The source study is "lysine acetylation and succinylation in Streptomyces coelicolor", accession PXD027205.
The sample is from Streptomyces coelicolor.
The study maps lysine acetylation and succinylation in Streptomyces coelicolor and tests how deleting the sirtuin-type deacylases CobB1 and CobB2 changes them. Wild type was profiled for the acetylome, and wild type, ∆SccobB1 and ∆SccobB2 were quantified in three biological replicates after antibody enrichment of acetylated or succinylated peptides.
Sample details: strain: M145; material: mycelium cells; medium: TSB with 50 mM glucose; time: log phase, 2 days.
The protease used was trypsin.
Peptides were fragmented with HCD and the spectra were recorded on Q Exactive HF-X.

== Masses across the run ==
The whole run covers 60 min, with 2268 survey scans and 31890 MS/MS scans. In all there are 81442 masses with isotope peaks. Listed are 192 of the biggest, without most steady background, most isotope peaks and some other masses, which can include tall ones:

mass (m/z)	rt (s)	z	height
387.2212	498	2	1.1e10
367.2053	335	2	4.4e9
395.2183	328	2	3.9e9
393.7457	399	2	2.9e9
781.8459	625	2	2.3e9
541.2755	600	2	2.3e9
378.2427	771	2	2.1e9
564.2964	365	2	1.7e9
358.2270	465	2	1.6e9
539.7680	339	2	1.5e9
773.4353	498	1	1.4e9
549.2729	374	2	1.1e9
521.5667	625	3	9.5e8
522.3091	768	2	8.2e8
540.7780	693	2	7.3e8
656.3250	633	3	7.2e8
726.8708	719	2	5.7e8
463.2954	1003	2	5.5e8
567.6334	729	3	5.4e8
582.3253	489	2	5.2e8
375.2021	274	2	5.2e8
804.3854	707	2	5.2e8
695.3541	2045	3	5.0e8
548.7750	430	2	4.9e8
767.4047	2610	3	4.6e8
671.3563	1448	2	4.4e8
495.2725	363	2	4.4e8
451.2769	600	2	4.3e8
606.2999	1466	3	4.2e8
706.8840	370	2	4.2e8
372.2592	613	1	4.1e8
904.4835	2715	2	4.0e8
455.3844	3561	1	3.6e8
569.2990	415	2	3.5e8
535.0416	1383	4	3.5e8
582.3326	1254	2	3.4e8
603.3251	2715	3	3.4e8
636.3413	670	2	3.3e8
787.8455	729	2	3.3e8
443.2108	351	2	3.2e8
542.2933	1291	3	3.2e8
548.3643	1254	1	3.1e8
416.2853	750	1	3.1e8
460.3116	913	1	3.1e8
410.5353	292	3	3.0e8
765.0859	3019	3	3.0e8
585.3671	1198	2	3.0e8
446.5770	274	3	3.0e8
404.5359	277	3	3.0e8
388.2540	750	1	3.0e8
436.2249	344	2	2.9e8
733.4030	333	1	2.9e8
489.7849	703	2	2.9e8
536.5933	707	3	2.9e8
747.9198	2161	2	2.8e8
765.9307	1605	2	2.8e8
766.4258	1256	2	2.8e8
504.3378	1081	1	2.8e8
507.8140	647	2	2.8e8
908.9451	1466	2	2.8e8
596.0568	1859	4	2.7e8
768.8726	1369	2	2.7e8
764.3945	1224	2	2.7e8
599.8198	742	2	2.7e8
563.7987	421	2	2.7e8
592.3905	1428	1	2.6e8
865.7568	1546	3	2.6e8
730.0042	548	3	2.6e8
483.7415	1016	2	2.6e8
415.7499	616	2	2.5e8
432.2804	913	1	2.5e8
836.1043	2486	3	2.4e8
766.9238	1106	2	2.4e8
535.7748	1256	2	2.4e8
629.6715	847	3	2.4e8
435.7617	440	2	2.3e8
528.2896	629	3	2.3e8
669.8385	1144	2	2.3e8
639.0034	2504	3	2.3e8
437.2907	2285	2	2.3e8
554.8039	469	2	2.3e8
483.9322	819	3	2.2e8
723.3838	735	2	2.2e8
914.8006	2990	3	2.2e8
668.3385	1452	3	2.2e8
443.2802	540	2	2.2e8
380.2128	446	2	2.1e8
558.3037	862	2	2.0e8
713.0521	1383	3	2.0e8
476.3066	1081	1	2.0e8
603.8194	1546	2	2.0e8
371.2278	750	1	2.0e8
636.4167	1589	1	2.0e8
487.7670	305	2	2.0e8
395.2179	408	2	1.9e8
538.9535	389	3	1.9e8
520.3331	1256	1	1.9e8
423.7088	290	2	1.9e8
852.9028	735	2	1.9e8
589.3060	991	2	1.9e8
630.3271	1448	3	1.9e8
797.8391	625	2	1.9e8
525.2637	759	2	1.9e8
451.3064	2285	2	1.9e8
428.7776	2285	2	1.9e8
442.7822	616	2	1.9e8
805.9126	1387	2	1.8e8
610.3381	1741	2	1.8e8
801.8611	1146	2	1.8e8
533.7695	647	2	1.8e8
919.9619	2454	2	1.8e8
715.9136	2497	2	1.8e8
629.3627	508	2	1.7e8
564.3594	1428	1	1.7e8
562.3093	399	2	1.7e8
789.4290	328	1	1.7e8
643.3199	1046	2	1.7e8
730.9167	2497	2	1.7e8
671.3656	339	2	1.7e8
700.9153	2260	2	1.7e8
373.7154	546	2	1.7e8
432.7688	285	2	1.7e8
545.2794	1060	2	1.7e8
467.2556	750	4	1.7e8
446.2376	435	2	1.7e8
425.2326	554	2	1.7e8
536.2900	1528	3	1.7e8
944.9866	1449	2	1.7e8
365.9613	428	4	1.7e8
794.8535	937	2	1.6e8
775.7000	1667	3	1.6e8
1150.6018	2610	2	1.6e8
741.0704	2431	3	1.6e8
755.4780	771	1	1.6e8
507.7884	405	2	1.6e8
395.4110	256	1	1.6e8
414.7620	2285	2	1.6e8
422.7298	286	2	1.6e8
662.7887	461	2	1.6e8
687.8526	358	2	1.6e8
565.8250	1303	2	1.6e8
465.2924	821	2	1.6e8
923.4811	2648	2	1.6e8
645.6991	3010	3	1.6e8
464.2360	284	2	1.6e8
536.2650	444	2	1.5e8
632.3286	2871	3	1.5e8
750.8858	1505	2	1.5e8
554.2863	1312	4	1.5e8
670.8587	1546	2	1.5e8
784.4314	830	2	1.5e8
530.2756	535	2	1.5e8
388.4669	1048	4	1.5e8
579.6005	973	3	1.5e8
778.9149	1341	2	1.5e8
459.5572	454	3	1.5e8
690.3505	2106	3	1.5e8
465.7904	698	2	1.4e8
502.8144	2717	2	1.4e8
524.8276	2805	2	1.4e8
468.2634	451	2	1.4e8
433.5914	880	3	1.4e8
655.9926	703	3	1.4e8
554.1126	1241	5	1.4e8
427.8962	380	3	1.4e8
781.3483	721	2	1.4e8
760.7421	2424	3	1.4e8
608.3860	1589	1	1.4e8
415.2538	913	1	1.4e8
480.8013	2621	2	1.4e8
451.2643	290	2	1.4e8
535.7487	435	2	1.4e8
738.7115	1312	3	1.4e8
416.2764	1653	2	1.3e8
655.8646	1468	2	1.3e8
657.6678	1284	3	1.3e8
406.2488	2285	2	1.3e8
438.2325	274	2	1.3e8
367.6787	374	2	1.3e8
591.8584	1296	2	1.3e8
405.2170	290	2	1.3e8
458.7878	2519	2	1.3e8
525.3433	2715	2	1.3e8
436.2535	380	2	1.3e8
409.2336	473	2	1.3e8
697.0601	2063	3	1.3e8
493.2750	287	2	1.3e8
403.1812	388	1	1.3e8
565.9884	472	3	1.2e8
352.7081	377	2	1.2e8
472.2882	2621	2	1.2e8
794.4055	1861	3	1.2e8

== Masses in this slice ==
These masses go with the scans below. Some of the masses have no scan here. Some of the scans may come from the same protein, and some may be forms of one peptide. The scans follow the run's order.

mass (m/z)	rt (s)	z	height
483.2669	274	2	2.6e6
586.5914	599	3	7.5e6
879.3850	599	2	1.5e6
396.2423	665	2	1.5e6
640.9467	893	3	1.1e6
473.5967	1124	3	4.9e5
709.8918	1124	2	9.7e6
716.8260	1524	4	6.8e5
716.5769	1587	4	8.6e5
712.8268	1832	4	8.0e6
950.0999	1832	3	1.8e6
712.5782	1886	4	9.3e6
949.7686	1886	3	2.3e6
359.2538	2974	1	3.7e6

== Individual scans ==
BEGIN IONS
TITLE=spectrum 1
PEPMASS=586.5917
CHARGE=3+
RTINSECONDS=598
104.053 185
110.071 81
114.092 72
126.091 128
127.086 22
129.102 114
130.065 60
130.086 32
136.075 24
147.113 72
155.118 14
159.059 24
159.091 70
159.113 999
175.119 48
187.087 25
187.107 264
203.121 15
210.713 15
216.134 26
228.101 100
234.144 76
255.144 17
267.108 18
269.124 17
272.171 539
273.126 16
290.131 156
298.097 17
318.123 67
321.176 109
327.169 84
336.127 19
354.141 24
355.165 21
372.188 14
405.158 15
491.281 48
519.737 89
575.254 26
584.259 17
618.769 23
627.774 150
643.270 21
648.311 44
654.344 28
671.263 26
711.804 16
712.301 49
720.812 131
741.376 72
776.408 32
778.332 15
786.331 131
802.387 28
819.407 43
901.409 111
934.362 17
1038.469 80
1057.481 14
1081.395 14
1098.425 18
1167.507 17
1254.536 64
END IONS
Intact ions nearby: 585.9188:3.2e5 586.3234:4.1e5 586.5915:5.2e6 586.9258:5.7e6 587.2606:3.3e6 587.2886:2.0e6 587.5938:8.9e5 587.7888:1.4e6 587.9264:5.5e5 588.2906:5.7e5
Possible sequences:
- SVMWSEHC[+57.0215]SYK[+42.0106]SSK - 0.99
Marked peaks: y1+ at 147.113 | y2+ at 234.144 | y3+ at 321.176 | y4+ at 491.281 | y5+ at 654.344 | y6+ at 741.376 | y7+ at 901.409 | y8+ at 1038.469 | y8++ at 519.737 | y9+ at 1167.507 | y9++ at 584.259 | y10+ at 1254.536 | y10++ at 627.774 | y11++ at 720.812 | y12++ at 786.331 | b2+ at 187.107 | y1-H2O+ at 129.102 | y1-NH3+ at 130.086 | y2-H2O+ at 216.134 | y9-H2O++ at 575.254 | y10-H2O++ at 618.769 | y11-H2O++ at 711.804 | y11-NH3++ at 712.301 | a2+ at 159.113 | int EH at 267.108 | int HC[+57.0215] at 298.097 | int SEH-H2O at 336.127 | int SEH at 354.141 | int MWS at 405.158 | imm M at 104.053 | imm H at 110.071 | imm K(ac)-NH3 at 126.091 | imm Y at 136.075 | imm W at 159.091

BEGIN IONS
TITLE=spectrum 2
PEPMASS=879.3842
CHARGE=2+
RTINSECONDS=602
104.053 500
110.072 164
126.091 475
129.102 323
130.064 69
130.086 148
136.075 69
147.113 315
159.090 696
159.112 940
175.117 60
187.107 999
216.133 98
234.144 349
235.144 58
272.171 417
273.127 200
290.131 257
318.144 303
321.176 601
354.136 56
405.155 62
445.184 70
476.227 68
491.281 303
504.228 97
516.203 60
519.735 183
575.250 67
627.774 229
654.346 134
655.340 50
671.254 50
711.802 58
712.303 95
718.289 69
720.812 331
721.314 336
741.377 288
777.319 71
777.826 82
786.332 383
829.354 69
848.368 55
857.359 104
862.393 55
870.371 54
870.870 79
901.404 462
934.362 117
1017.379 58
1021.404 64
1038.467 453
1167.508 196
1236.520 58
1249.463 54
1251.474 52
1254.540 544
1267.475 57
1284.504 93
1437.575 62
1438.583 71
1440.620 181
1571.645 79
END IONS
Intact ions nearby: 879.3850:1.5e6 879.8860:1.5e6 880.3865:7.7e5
Same neutral mass as scan 1, in a different charge state and at about the same time. The peaks in common include scan 1's y7+, y8+, y8++, y9+, y10+, y10++, y11++ and y12++.
Possible sequences:
- SVMWSEHC[+57.0215]SYK[+42.0106]SSK - 0.99
Marked peaks: y1+ at 147.113 | y2+ at 234.144 | y3+ at 321.176 | y4+ at 491.281 | y5+ at 654.346 | y6+ at 741.377 | y7+ at 901.404 | y8+ at 1038.467 | y8++ at 519.735 | y9+ at 1167.508 | y10+ at 1254.540 | y10++ at 627.774 | y11+ at 1440.620 | y11++ at 720.812 | y12+ at 1571.645 | y12++ at 786.332 | b2+ at 187.107 | b3+ at 318.144 | b4+ at 504.228 | b7+ at 857.359 | b10+ at 1267.475 | y1-H2O+ at 129.102 | y1-NH3+ at 130.086 | y2-H2O+ at 216.133 | y9-H2O++ at 575.250 | y10-H2O+ at 1236.520 | y11-H2O++ at 711.802 | y11-NH3++ at 712.303 | y12-NH3++ at 777.826 | b10-H2O+ at 1249.463 | a2+ at 159.112 | precursor-H2O++ at 870.371 | precursor-NH3++ at 870.870 | int MWS at 405.155 | imm M at 104.053 | imm H at 110.072 | imm K(ac)-NH3 at 126.091 | imm Y at 136.075 | imm W at 159.090 | y11++ isotope at 721.314

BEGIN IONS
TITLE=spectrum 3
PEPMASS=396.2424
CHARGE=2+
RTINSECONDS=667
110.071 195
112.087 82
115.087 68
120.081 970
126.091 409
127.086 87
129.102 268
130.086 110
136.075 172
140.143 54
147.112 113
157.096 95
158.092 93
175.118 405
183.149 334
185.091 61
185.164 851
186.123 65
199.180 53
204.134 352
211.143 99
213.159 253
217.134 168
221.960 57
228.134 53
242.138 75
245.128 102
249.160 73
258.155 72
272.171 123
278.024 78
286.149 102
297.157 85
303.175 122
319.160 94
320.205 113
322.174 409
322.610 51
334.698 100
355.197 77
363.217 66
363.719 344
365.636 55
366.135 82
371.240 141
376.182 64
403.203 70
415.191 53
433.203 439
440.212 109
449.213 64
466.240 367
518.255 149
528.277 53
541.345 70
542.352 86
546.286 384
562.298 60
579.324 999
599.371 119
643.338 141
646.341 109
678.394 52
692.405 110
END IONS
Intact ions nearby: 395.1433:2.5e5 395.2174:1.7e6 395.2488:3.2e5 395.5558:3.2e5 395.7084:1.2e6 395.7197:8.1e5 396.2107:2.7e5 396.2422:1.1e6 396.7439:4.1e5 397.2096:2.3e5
Possible sequences:
- VILYGAR - 0.98
Marked peaks: y1+ at 175.118 | y3+ at 303.175 | y4+ at 466.240 | y5+ at 579.324 | y6+ at 692.405 | b2+ at 213.159 | y1-NH3+ at 158.092 | y3-NH3+ at 286.149 | y4-NH3+ at 449.213 | y5-NH3+ at 562.298 | a2+ at 185.164 | imm R-NH3 at 112.087 | imm Y at 136.075

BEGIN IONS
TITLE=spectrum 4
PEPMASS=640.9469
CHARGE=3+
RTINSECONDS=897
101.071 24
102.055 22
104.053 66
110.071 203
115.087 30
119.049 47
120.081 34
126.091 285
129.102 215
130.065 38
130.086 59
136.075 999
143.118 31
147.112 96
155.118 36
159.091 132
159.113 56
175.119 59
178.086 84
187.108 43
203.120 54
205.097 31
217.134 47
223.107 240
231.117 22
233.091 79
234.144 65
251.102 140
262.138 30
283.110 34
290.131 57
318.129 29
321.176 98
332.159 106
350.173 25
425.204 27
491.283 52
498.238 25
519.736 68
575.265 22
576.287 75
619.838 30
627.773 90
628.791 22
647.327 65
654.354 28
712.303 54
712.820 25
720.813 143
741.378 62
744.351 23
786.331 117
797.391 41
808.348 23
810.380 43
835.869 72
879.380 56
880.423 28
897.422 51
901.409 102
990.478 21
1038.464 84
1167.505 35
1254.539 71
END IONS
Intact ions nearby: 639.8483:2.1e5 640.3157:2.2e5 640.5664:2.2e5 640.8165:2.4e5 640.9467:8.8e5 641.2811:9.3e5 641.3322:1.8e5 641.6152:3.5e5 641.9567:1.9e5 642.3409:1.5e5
Against scan 2, this peptide measures about 163.07 Da heavier. Recurring here: that scan's y7+, y8+, y8++, y9+, y10+, y10++, y11++ and y12++. Moved by the same mass: scan 2's b2+ to 350.173 (b3+ here).
Possible sequences:
- YSVMWSEHC[+57.0215]SYK[+42.0106]SSK - 0.99
Marked peaks: y1+ at 147.112 | y2+ at 234.144 | y3+ at 321.176 | y4+ at 491.283 | y6+ at 741.378 | y7+ at 901.409 | y8+ at 1038.464 | y8++ at 519.736 | y9+ at 1167.505 | y10+ at 1254.539 | y10++ at 627.773 | y11++ at 720.813 | y12++ at 786.331 | y13++ at 835.869 | y14++ at 879.380 | b2+ at 251.102 | b3+ at 350.173 | y1-H2O+ at 129.102 | y1-NH3+ at 130.086 | y11-NH3++ at 712.303 | b2-H2O+ at 233.091 | b3-H2O+ at 332.159 | a2+ at 223.107 | int SV-CO at 159.113 | int SV at 187.108 | int VM-CO at 203.120 | int VM at 231.117 | int MW-CO at 290.131 | int MW at 318.129 | imm E at 102.055 | imm M at 104.053 | imm H at 110.071 | imm K(ac)-NH3 at 126.091 | imm Y at 136.075 | imm K(ac) at 143.118 | imm W at 159.091

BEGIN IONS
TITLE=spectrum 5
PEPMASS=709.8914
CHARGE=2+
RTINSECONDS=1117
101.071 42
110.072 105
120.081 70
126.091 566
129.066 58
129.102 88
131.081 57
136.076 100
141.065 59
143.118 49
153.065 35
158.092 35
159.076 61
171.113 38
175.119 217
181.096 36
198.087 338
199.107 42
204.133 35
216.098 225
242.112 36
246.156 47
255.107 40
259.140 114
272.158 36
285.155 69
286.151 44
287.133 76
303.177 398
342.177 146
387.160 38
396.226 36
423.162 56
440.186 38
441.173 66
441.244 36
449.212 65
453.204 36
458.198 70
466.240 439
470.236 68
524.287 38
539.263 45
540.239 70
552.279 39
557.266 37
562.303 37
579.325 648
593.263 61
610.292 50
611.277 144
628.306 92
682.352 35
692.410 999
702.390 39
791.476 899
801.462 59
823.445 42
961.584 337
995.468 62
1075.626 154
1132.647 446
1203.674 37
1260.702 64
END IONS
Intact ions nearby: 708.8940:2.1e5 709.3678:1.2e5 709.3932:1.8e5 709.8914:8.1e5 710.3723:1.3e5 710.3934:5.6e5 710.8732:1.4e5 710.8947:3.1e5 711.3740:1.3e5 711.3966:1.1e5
Relative to scan 3, this peptide measures about 627.30 Da heavier. Recurring here: scan 3's y1+, y3+, y4+, y5+ and y6+.
Possible sequences:
- ASGAGNK[+42.0106]VILYGAR - 0.99
Marked peaks: y1+ at 175.119 | y2+ at 246.156 | y3+ at 303.177 | y4+ at 466.240 | y5+ at 579.325 | y6+ at 692.410 | y7+ at 791.476 | y8+ at 961.584 | y9+ at 1075.626 | y10+ at 1132.647 | y11+ at 1203.674 | y12+ at 1260.702 | b2+ at 159.076 | b3+ at 216.098 | b4+ at 287.133 | b6+ at 458.198 | b7+ at 628.306 | y1-NH3+ at 158.092 | y3-NH3+ at 286.151 | y4-NH3+ at 449.212 | y5-NH3+ at 562.303 | b2-H2O+ at 141.065 | b3-H2O+ at 198.087 | b6-H2O+ at 440.186 | b6-NH3+ at 441.173 | b7-H2O+ at 610.292 | b7-NH3+ at 611.277 | a2+ at 131.081 | a4+ at 259.140 | int GA-CO at 101.071 | int GA at 129.066 | int NK[+42.0106] at 285.155 | int GNK[+42.0106] at 342.177 | int GNK[+42.0106]V at 441.244 | imm K(ac)-NH3 at 126.091 | imm Y at 136.076 | imm K(ac) at 143.118

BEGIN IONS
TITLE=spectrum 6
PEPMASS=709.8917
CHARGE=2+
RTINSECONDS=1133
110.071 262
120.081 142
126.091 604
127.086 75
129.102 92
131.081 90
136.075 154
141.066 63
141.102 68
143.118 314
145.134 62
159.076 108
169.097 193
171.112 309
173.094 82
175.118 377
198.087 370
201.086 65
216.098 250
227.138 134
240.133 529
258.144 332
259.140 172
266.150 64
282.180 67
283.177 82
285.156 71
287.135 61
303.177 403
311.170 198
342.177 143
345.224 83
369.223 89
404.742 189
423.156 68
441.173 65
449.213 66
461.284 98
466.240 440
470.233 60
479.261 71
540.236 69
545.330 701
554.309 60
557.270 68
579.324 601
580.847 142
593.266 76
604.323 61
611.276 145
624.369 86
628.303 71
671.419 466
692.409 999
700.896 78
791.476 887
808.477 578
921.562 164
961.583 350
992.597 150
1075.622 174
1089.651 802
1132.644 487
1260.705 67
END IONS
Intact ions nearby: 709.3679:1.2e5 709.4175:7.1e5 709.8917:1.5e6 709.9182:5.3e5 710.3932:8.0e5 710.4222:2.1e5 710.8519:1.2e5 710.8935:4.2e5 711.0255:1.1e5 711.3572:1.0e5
Same precursor as scan 5 and at about the same time. The peaks in common include that scan's y4+, y5+, y6+, y7+, y8+, y9+, y10+ and y12+.
Possible sequences:
- ASGAGNK[+42.0106]VILYGAR - 0.99
Marked peaks: y1+ at 175.118 | y3+ at 303.177 | y4+ at 466.240 | y5+ at 579.324 | y6+ at 692.409 | y7+ at 791.476 | y8+ at 961.583 | y9+ at 1075.622 | y10+ at 1132.644 | y12+ at 1260.705 | b2+ at 159.076 | b3+ at 216.098 | b4+ at 287.135 | b7+ at 628.303 | y4-NH3+ at 449.213 | b2-H2O+ at 141.066 | b3-H2O+ at 198.087 | b6-NH3+ at 441.173 | b7-NH3+ at 611.276 | a2+ at 131.081 | a4+ at 259.140 | int NK[+42.0106] at 285.156 | int GNK[+42.0106] at 342.177 | imm K(ac)-NH3 at 126.091 | imm Y at 136.075 | imm K(ac) at 143.118

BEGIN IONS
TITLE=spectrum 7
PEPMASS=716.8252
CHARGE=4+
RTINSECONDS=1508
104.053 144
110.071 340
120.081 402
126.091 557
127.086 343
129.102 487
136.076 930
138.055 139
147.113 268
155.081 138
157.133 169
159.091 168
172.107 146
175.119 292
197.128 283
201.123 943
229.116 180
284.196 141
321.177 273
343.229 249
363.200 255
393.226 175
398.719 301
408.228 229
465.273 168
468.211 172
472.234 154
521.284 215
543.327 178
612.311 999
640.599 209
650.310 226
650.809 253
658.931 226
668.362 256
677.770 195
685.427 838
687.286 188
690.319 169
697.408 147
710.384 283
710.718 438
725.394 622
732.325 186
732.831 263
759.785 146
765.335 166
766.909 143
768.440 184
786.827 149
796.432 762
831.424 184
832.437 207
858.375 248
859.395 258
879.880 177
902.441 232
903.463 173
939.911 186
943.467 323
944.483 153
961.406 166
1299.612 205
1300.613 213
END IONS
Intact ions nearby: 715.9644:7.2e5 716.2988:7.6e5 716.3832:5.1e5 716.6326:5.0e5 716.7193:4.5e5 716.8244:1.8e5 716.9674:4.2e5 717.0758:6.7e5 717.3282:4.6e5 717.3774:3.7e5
Possible sequences: unidentified

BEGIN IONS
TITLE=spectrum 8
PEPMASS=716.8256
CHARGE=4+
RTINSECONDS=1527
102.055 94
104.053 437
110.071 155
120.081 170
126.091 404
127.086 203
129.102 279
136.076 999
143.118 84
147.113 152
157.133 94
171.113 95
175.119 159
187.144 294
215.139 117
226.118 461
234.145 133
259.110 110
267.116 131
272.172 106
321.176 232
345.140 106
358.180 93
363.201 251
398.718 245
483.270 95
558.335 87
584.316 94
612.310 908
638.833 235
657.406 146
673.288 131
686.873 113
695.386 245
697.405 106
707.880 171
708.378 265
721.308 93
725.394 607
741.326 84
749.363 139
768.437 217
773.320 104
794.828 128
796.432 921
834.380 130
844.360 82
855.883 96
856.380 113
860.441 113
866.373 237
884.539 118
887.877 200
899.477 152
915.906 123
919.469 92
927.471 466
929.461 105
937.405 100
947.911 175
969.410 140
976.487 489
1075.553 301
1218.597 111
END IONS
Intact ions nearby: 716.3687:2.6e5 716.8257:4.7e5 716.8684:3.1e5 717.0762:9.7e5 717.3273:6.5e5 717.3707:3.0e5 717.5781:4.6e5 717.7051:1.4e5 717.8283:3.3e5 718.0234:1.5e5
Relative to scan 4, the neutral mass is about 943.45 Da heavier. Recurring here: that scan's y1+, y2+ and y3+.
Possible sequences:
- RPTGAELAMYSVM[+15.9949]WSEHC[+57.0215]SYK[+43.0058]SSK - 0.70
Marked peaks: y1+ at 147.113 | y2+ at 234.145 | y3+ at 321.176 | y11++ at 721.308 | y12++ at 794.828 | y13++ at 844.360 | y14++ at 887.877 | y15++ at 969.410 | b5+ at 483.270 | b6+ at 612.310 | b7+ at 725.394 | b7++ at 363.201 | b8+ at 796.432 | b8++ at 398.718 | b9+ at 927.471 | y1-H2O+ at 129.102 | y14-CH4SO++ at 855.883 | y15-CH4SO++ at 937.405 | a6+ at 584.316 | a8+ at 768.437 | a9+ at 899.477 | imm E at 102.055 | imm M at 104.053 | imm H at 110.071 | imm Y at 136.076 | y14-CH4SO++ isotope at 856.380

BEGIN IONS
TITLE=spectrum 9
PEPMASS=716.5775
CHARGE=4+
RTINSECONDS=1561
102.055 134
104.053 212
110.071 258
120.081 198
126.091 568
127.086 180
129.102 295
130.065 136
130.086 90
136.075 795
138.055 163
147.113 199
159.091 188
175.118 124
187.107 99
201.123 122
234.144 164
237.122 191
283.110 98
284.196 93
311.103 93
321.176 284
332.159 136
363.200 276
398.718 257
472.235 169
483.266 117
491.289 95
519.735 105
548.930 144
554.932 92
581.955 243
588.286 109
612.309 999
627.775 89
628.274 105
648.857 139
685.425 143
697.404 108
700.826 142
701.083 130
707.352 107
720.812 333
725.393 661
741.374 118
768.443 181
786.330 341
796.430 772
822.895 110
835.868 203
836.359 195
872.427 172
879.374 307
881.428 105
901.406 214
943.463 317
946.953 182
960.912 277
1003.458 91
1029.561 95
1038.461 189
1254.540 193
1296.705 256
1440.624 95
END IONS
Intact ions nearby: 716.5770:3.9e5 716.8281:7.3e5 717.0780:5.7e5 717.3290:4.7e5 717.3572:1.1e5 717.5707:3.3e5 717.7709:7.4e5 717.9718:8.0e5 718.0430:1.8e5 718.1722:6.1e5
Compared with scan 4, this peptide measures about 942.46 Da heavier. Recurring here: scan 4's y8+, y8++, y10+, y10++, y11++, y12++, y13++ and y14++.
Possible sequences:
- RPTGAELAM[+15.9949]YSVMWSEHC[+57.0215]SYK[+42.0106]SSK - 0.99
Marked peaks: y1+ at 147.113 | y2+ at 234.144 | y3+ at 321.176 | y6+ at 741.374 | y7+ at 901.406 | y8+ at 1038.461 | y8++ at 519.735 | y10+ at 1254.540 | y10++ at 627.775 | y11+ at 1440.624 | y11++ at 720.812 | y12++ at 786.330 | y13++ at 835.868 | y14++ at 879.374 | y15++ at 960.912 | b5+ at 483.266 | b6+ at 612.309 | b7+ at 725.393 | b7++ at 363.200 | b8+ at 796.430 | b8++ at 398.718 | b9+ at 943.463 | b9++ at 472.235 | y1-H2O+ at 129.102 | y1-NH3+ at 130.086 | int SV at 187.107 | int M[+15.9949]Y-CO at 283.110 | int M[+15.9949]Y at 311.103 | imm E at 102.055 | imm M at 104.053 | imm H at 110.071 | imm K(ac)-NH3 at 126.091 | imm Y at 136.075 | imm W at 159.091 | y10++ isotope at 628.274

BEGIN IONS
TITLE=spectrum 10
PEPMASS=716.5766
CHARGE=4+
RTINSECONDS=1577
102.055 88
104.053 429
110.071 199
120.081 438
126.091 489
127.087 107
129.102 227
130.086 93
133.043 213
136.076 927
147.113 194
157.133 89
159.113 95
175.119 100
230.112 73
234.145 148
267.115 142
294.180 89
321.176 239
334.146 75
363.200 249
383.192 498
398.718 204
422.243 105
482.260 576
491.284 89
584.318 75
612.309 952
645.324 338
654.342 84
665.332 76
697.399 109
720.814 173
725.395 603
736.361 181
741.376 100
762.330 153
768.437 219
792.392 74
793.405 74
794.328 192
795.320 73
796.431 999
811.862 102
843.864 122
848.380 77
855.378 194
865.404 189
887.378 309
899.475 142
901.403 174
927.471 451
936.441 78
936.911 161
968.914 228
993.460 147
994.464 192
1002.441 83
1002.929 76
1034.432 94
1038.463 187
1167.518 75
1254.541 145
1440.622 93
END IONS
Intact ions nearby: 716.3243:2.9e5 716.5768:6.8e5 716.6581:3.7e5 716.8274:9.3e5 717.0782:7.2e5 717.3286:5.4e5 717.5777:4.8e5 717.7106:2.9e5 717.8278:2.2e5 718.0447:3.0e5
The same precursor as scan 9 and at about the same time. A modification may sit on another residue here, which would move the fragments between the two sites. Shared peaks include scan 9's y2+, y3+, y6+, y7+, y8+, y10+, y11+ and y11++.
Possible sequences:
- RPTGAELAMYSVM[+15.9949]WSEHC[+57.0215]SYK[+42.0106]SSK - 0.99
Marked peaks: y1+ at 147.113 | y2+ at 234.145 | y3+ at 321.176 | y4+ at 491.284 | y5+ at 654.342 | y6+ at 741.376 | y7+ at 901.403 | y8+ at 1038.463 | y9+ at 1167.518 | y10+ at 1254.541 | y11+ at 1440.622 | y11++ at 720.814 | y12++ at 794.328 | y13++ at 843.864 | y14++ at 887.378 | y15++ at 968.914 | y16++ at 1034.432 | b6+ at 612.309 | b7+ at 725.395 | b7++ at 363.200 | b8+ at 796.431 | b8++ at 398.718 | b9+ at 927.471 | b21+++ at 848.380 | y1-H2O+ at 129.102 | y1-NH3+ at 130.086 | y12-CH4SO++ at 762.330 | y13-CH4SO++ at 811.862 | y14-CH4SO++ at 855.378 | y15-CH4SO++ at 936.911 | a6+ at 584.318 | a7+ at 697.399 | a8+ at 768.437 | a9+ at 899.475 | int TGA at 230.112 | imm E at 102.055 | imm M at 104.053 | imm H at 110.071 | imm K(ac)-NH3 at 126.091 | imm C(cam) at 133.043 | imm Y at 136.076

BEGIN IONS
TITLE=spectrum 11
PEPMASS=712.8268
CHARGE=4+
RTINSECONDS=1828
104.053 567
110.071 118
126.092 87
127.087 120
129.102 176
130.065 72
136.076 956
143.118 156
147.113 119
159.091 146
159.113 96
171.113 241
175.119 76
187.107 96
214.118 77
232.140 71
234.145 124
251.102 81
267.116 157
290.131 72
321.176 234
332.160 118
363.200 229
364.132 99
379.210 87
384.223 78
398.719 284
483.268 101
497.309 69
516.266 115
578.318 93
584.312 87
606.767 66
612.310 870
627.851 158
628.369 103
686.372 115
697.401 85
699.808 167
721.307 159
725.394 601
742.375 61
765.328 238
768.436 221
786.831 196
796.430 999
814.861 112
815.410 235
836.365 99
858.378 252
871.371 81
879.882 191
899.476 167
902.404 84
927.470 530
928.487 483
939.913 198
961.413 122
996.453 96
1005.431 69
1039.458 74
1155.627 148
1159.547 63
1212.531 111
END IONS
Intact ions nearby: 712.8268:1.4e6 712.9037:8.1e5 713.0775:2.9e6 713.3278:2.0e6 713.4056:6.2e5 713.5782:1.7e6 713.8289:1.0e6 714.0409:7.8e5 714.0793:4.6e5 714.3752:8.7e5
Relative to scan 10, this peptide measures about 15.00 Da lighter. The peaks in common include scan 10's b7+, b7++, b8+, b8++, b9+, y1+, y2+ and y3+. Shifted by that mass, divided by the ion's charge: that scan's y12++ to 786.831, y13++ to 836.365, y14++ to 879.882, y15++ to 961.413.
Possible sequences:
- RPTGAELAMYSVMWSEHC[+57.0215]SYK[+43.0058]SSK - 0.75
Marked peaks: y1+ at 147.113 | y2+ at 234.145 | y3+ at 321.176 | y6+ at 742.375 | y7+ at 902.404 | y8+ at 1039.458 | y11++ at 721.307 | y12++ at 786.831 | y13++ at 836.365 | y14++ at 879.882 | y15++ at 961.413 | b5+ at 483.268 | b6+ at 612.310 | b7+ at 725.394 | b7++ at 363.200 | b8+ at 796.430 | b8++ at 398.719 | b9+ at 927.470 | y1-H2O+ at 129.102 | y14-NH3++ at 871.371 | b11-H2O+ at 1159.547 | a6+ at 584.312 | a7+ at 697.401 | a8+ at 768.436 | a9+ at 899.476 | int SV-CO at 159.113 | int SV at 187.107 | int YS at 251.102 | imm M at 104.053 | imm H at 110.071 | imm Y at 136.076 | imm W at 159.091

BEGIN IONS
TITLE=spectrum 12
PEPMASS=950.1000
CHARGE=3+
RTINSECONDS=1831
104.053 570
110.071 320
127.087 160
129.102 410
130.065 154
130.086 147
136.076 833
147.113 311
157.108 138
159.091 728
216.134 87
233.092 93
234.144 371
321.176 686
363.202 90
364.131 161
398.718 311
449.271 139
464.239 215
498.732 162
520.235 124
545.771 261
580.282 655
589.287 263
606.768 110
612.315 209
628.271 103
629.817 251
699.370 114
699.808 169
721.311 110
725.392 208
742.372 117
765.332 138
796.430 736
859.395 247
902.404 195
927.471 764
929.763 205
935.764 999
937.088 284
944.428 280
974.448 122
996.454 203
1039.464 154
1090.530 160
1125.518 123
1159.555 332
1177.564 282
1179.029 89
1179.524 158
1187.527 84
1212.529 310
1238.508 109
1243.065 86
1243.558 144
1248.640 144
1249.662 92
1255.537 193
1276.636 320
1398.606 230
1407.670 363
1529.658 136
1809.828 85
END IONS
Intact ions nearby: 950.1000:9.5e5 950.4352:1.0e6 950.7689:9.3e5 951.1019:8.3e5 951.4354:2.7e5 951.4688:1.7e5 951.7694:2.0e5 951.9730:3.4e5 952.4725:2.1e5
Possible sequences: unassigned

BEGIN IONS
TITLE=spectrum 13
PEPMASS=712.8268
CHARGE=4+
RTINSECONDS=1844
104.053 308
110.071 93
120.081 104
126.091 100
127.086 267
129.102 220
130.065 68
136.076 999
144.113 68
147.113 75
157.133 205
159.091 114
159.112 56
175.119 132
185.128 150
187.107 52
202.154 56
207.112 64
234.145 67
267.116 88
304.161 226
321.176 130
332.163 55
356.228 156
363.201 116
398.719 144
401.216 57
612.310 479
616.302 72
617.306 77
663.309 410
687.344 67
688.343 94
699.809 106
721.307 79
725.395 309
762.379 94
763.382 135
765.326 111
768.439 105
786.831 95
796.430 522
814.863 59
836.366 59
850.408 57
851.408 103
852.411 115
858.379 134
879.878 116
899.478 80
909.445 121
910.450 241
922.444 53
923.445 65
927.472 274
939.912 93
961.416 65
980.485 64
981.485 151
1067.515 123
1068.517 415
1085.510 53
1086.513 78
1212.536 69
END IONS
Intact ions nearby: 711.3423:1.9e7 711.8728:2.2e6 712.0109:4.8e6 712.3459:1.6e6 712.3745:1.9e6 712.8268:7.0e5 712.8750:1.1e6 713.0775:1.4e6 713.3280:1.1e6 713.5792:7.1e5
Possible sequences: unknown

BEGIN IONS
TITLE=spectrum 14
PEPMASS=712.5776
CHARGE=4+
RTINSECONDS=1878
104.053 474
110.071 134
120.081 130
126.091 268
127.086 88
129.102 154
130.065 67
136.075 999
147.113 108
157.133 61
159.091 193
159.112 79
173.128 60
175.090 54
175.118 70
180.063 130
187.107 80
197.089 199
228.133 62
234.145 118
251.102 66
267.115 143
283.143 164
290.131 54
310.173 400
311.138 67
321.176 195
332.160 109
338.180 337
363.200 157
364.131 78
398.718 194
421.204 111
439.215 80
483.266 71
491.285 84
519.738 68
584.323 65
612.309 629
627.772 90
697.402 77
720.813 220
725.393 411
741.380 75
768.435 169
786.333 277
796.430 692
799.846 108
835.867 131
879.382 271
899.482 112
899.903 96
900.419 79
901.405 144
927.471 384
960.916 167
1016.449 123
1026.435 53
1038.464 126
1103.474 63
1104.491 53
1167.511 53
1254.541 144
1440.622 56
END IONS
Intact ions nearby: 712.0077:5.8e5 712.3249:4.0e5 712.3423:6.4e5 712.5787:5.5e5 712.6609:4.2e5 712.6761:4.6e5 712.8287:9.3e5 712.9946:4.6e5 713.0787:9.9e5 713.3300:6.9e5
Against scan 10, the neutral mass is about 16.00 Da lighter. Shared peaks include scan 10's y4+, y6+, y7+, y8+, y9+, y10+, y11+ and y11++. Moved by the same mass, divided by the ion's charge: that scan's y12++ to 786.333, y13++ to 835.867, y14++ to 879.382, y15++ to 960.916, y16++ to 1026.435.
Possible sequences:
- RPTGAELAMYSVMWSEHC[+57.0215]SYK[+42.0106]SSK - 0.99
Marked peaks: y1+ at 147.113 | y2+ at 234.145 | y3+ at 321.176 | y4+ at 491.285 | y6+ at 741.380 | y7+ at 901.405 | y8+ at 1038.464 | y8++ at 519.738 | y9+ at 1167.511 | y10+ at 1254.541 | y10++ at 627.772 | y11+ at 1440.622 | y11++ at 720.813 | y12++ at 786.333 | y13++ at 835.867 | y14++ at 879.382 | y15++ at 960.916 | y16++ at 1026.435 | b5+ at 483.266 | b6+ at 612.309 | b7+ at 725.393 | b7++ at 363.200 | b8+ at 796.430 | b8++ at 398.718 | b9+ at 927.471 | y1-H2O+ at 129.102 | b3-NH3+ at 338.180 | a7+ at 697.402 | a8+ at 768.435 | a9+ at 899.482 | int SV-CO at 159.112 | int SV at 187.107 | int YS at 251.102 | int SYK[+42.0106] at 421.204 | imm M at 104.053 | imm H at 110.071 | imm K(ac)-NH3 at 126.091 | imm Y at 136.075 | imm W at 159.091

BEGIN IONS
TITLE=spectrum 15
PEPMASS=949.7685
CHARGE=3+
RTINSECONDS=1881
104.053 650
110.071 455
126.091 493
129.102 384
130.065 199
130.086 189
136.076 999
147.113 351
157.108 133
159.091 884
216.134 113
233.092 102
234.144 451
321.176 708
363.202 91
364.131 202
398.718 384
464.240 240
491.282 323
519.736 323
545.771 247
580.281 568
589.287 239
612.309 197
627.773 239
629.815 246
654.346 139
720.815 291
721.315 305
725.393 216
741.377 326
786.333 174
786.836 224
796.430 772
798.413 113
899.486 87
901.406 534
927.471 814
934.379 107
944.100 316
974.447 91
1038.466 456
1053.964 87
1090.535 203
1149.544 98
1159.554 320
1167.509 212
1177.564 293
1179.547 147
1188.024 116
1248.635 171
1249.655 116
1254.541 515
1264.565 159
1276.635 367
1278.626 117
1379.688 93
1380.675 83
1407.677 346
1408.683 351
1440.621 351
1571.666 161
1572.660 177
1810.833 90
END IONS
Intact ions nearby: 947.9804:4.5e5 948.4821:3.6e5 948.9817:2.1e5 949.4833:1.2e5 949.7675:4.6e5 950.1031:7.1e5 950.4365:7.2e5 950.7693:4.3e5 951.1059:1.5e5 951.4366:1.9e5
Same neutral mass as scan 14, in a different charge state and at about the same time. The peaks in common include scan 14's y8+, y8++, y9+, y10+, y10++, y11+, y11++ and y12++.
Possible sequences:
- RPTGAELAMYSVMWSEHC[+57.0215]SYK[+42.0106]SSK - 0.99
Marked peaks: y1+ at 147.113 | y2+ at 234.144 | y3+ at 321.176 | y4+ at 491.282 | y5+ at 654.346 | y6+ at 741.377 | y7+ at 901.406 | y8+ at 1038.466 | y8++ at 519.736 | y9+ at 1167.509 | y10+ at 1254.541 | y10++ at 627.773 | y11+ at 1440.621 | y11++ at 720.815 | y12+ at 1571.666 | y12++ at 786.333 | b6+ at 612.309 | b7+ at 725.393 | b7++ at 363.202 | b8+ at 796.430 | b8++ at 398.718 | b9+ at 927.471 | b9++ at 464.240 | b10+ at 1090.535 | b10++ at 545.771 | b11+ at 1177.564 | b11++ at 589.287 | b12+ at 1276.635 | b13+ at 1407.677 | b18++ at 1053.964 | y1-H2O+ at 129.102 | y1-NH3+ at 130.086 | y2-H2O+ at 216.134 | b11-H2O+ at 1159.554 | b11-H2O++ at 580.281 | b12-H2O++ at 629.815 | a12+ at 1248.635 | a13+ at 1379.688 | precursor-NH3+++ at 944.100 | imm M at 104.053 | imm H at 110.071 | imm K(ac)-NH3 at 126.091 | imm Y at 136.076 | imm W at 159.091 | y11++ isotope at 721.315 | y12++ isotope at 786.836 | b13+ isotope at 1408.683 | y12+ isotope at 1572.660

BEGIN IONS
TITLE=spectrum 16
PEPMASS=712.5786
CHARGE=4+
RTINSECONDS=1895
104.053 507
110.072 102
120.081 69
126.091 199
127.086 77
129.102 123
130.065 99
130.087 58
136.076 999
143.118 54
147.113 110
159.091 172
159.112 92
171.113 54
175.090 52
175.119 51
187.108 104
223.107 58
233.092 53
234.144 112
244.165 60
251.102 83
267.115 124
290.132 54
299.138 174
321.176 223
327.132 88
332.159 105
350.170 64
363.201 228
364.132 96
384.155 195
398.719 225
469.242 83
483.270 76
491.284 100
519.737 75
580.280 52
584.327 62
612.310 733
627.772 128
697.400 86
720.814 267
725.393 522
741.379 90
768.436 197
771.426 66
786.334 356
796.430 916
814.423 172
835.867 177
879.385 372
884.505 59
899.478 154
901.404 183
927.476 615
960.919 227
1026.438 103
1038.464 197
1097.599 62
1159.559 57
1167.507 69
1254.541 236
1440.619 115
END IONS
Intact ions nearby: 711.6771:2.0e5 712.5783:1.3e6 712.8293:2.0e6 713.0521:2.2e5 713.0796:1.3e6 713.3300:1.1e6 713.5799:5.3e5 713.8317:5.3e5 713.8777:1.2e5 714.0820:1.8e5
Same neutral mass as scan 15, at another charge and at about the same time. The peaks in common include scan 15's y8+, y8++, y9+, y10+, y10++, y11+, y11++ and y12++.
Possible sequences:
- RPTGAELAMYSVMWSEHC[+57.0215]SYK[+42.0106]SSK - 0.99
Marked peaks: y1+ at 147.113 | y2+ at 234.144 | y3+ at 321.176 | y4+ at 491.284 | y6+ at 741.379 | y7+ at 901.404 | y8+ at 1038.464 | y8++ at 519.737 | y9+ at 1167.507 | y10+ at 1254.541 | y10++ at 627.772 | y11+ at 1440.619 | y11++ at 720.814 | y12++ at 786.334 | y13++ at 835.867 | y14++ at 879.385 | y15++ at 960.919 | y16++ at 1026.438 | b5+ at 483.270 | b6+ at 612.310 | b7+ at 725.393 | b7++ at 363.201 | b8+ at 796.430 | b8++ at 398.719 | b9+ at 927.476 | y1-H2O+ at 129.102 | y1-NH3+ at 130.087 | b11-H2O+ at 1159.559 | b11-H2O++ at 580.280 | a7+ at 697.400 | a8+ at 768.436 | a9+ at 899.478 | int SV-CO at 159.112 | int SV at 187.108 | int YS-CO at 223.107 | int YS-H2O at 233.092 | int YS at 251.102 | int YSV-H2O at 332.159 | int YSV at 350.170 | imm M at 104.053 | imm H at 110.072 | imm K(ac)-NH3 at 126.091 | imm Y at 136.076 | imm K(ac) at 143.118 | imm W at 159.091

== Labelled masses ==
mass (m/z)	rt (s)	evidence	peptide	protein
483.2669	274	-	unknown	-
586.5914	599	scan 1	SVMWSEHC[+57.0215]SYK[+42.0106]SSK	purL
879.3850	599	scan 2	SVMWSEHC[+57.0215]SYK[+42.0106]SSK	purL
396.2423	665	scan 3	VILYGAR	purL
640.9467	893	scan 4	YSVMWSEHC[+57.0215]SYK[+42.0106]SSK	purL
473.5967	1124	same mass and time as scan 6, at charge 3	ASGAGNK[+42.0106]VILYGAR	purL
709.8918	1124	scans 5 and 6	ASGAGNK[+42.0106]VILYGAR	purL
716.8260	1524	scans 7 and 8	RPTGAELAMYSVM[+15.9949]WSEHC[+57.0215]SYK[+43.0058]SSK (uncertain)	purL, if the peptide is right
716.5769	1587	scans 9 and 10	RPTGAELAM[+15.9949]YSVMWSEHC[+57.0215]SYK[+42.0106]SSK	purL
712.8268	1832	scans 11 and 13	RPTGAELAMYSVMWSEHC[+57.0215]SYK[+43.0058]SSK (uncertain)	purL, if the peptide is right
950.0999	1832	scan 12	unknown	-
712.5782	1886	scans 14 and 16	RPTGAELAMYSVMWSEHC[+57.0215]SYK[+42.0106]SSK	purL
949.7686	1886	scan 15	RPTGAELAMYSVMWSEHC[+57.0215]SYK[+42.0106]SSK	purL
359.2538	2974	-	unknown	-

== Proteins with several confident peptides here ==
- Scans 1, 2, 3, 4, 5, 6, 9, 10, 14, 15 and 16: 5 peptides of Phosphoribosylformylglycinamidine synthase subunit PurL (purL, Q9RKK5). These scans cover residues 42-65 and 211-224 of its 752 residues. Scans 8 and 11 may belong here too.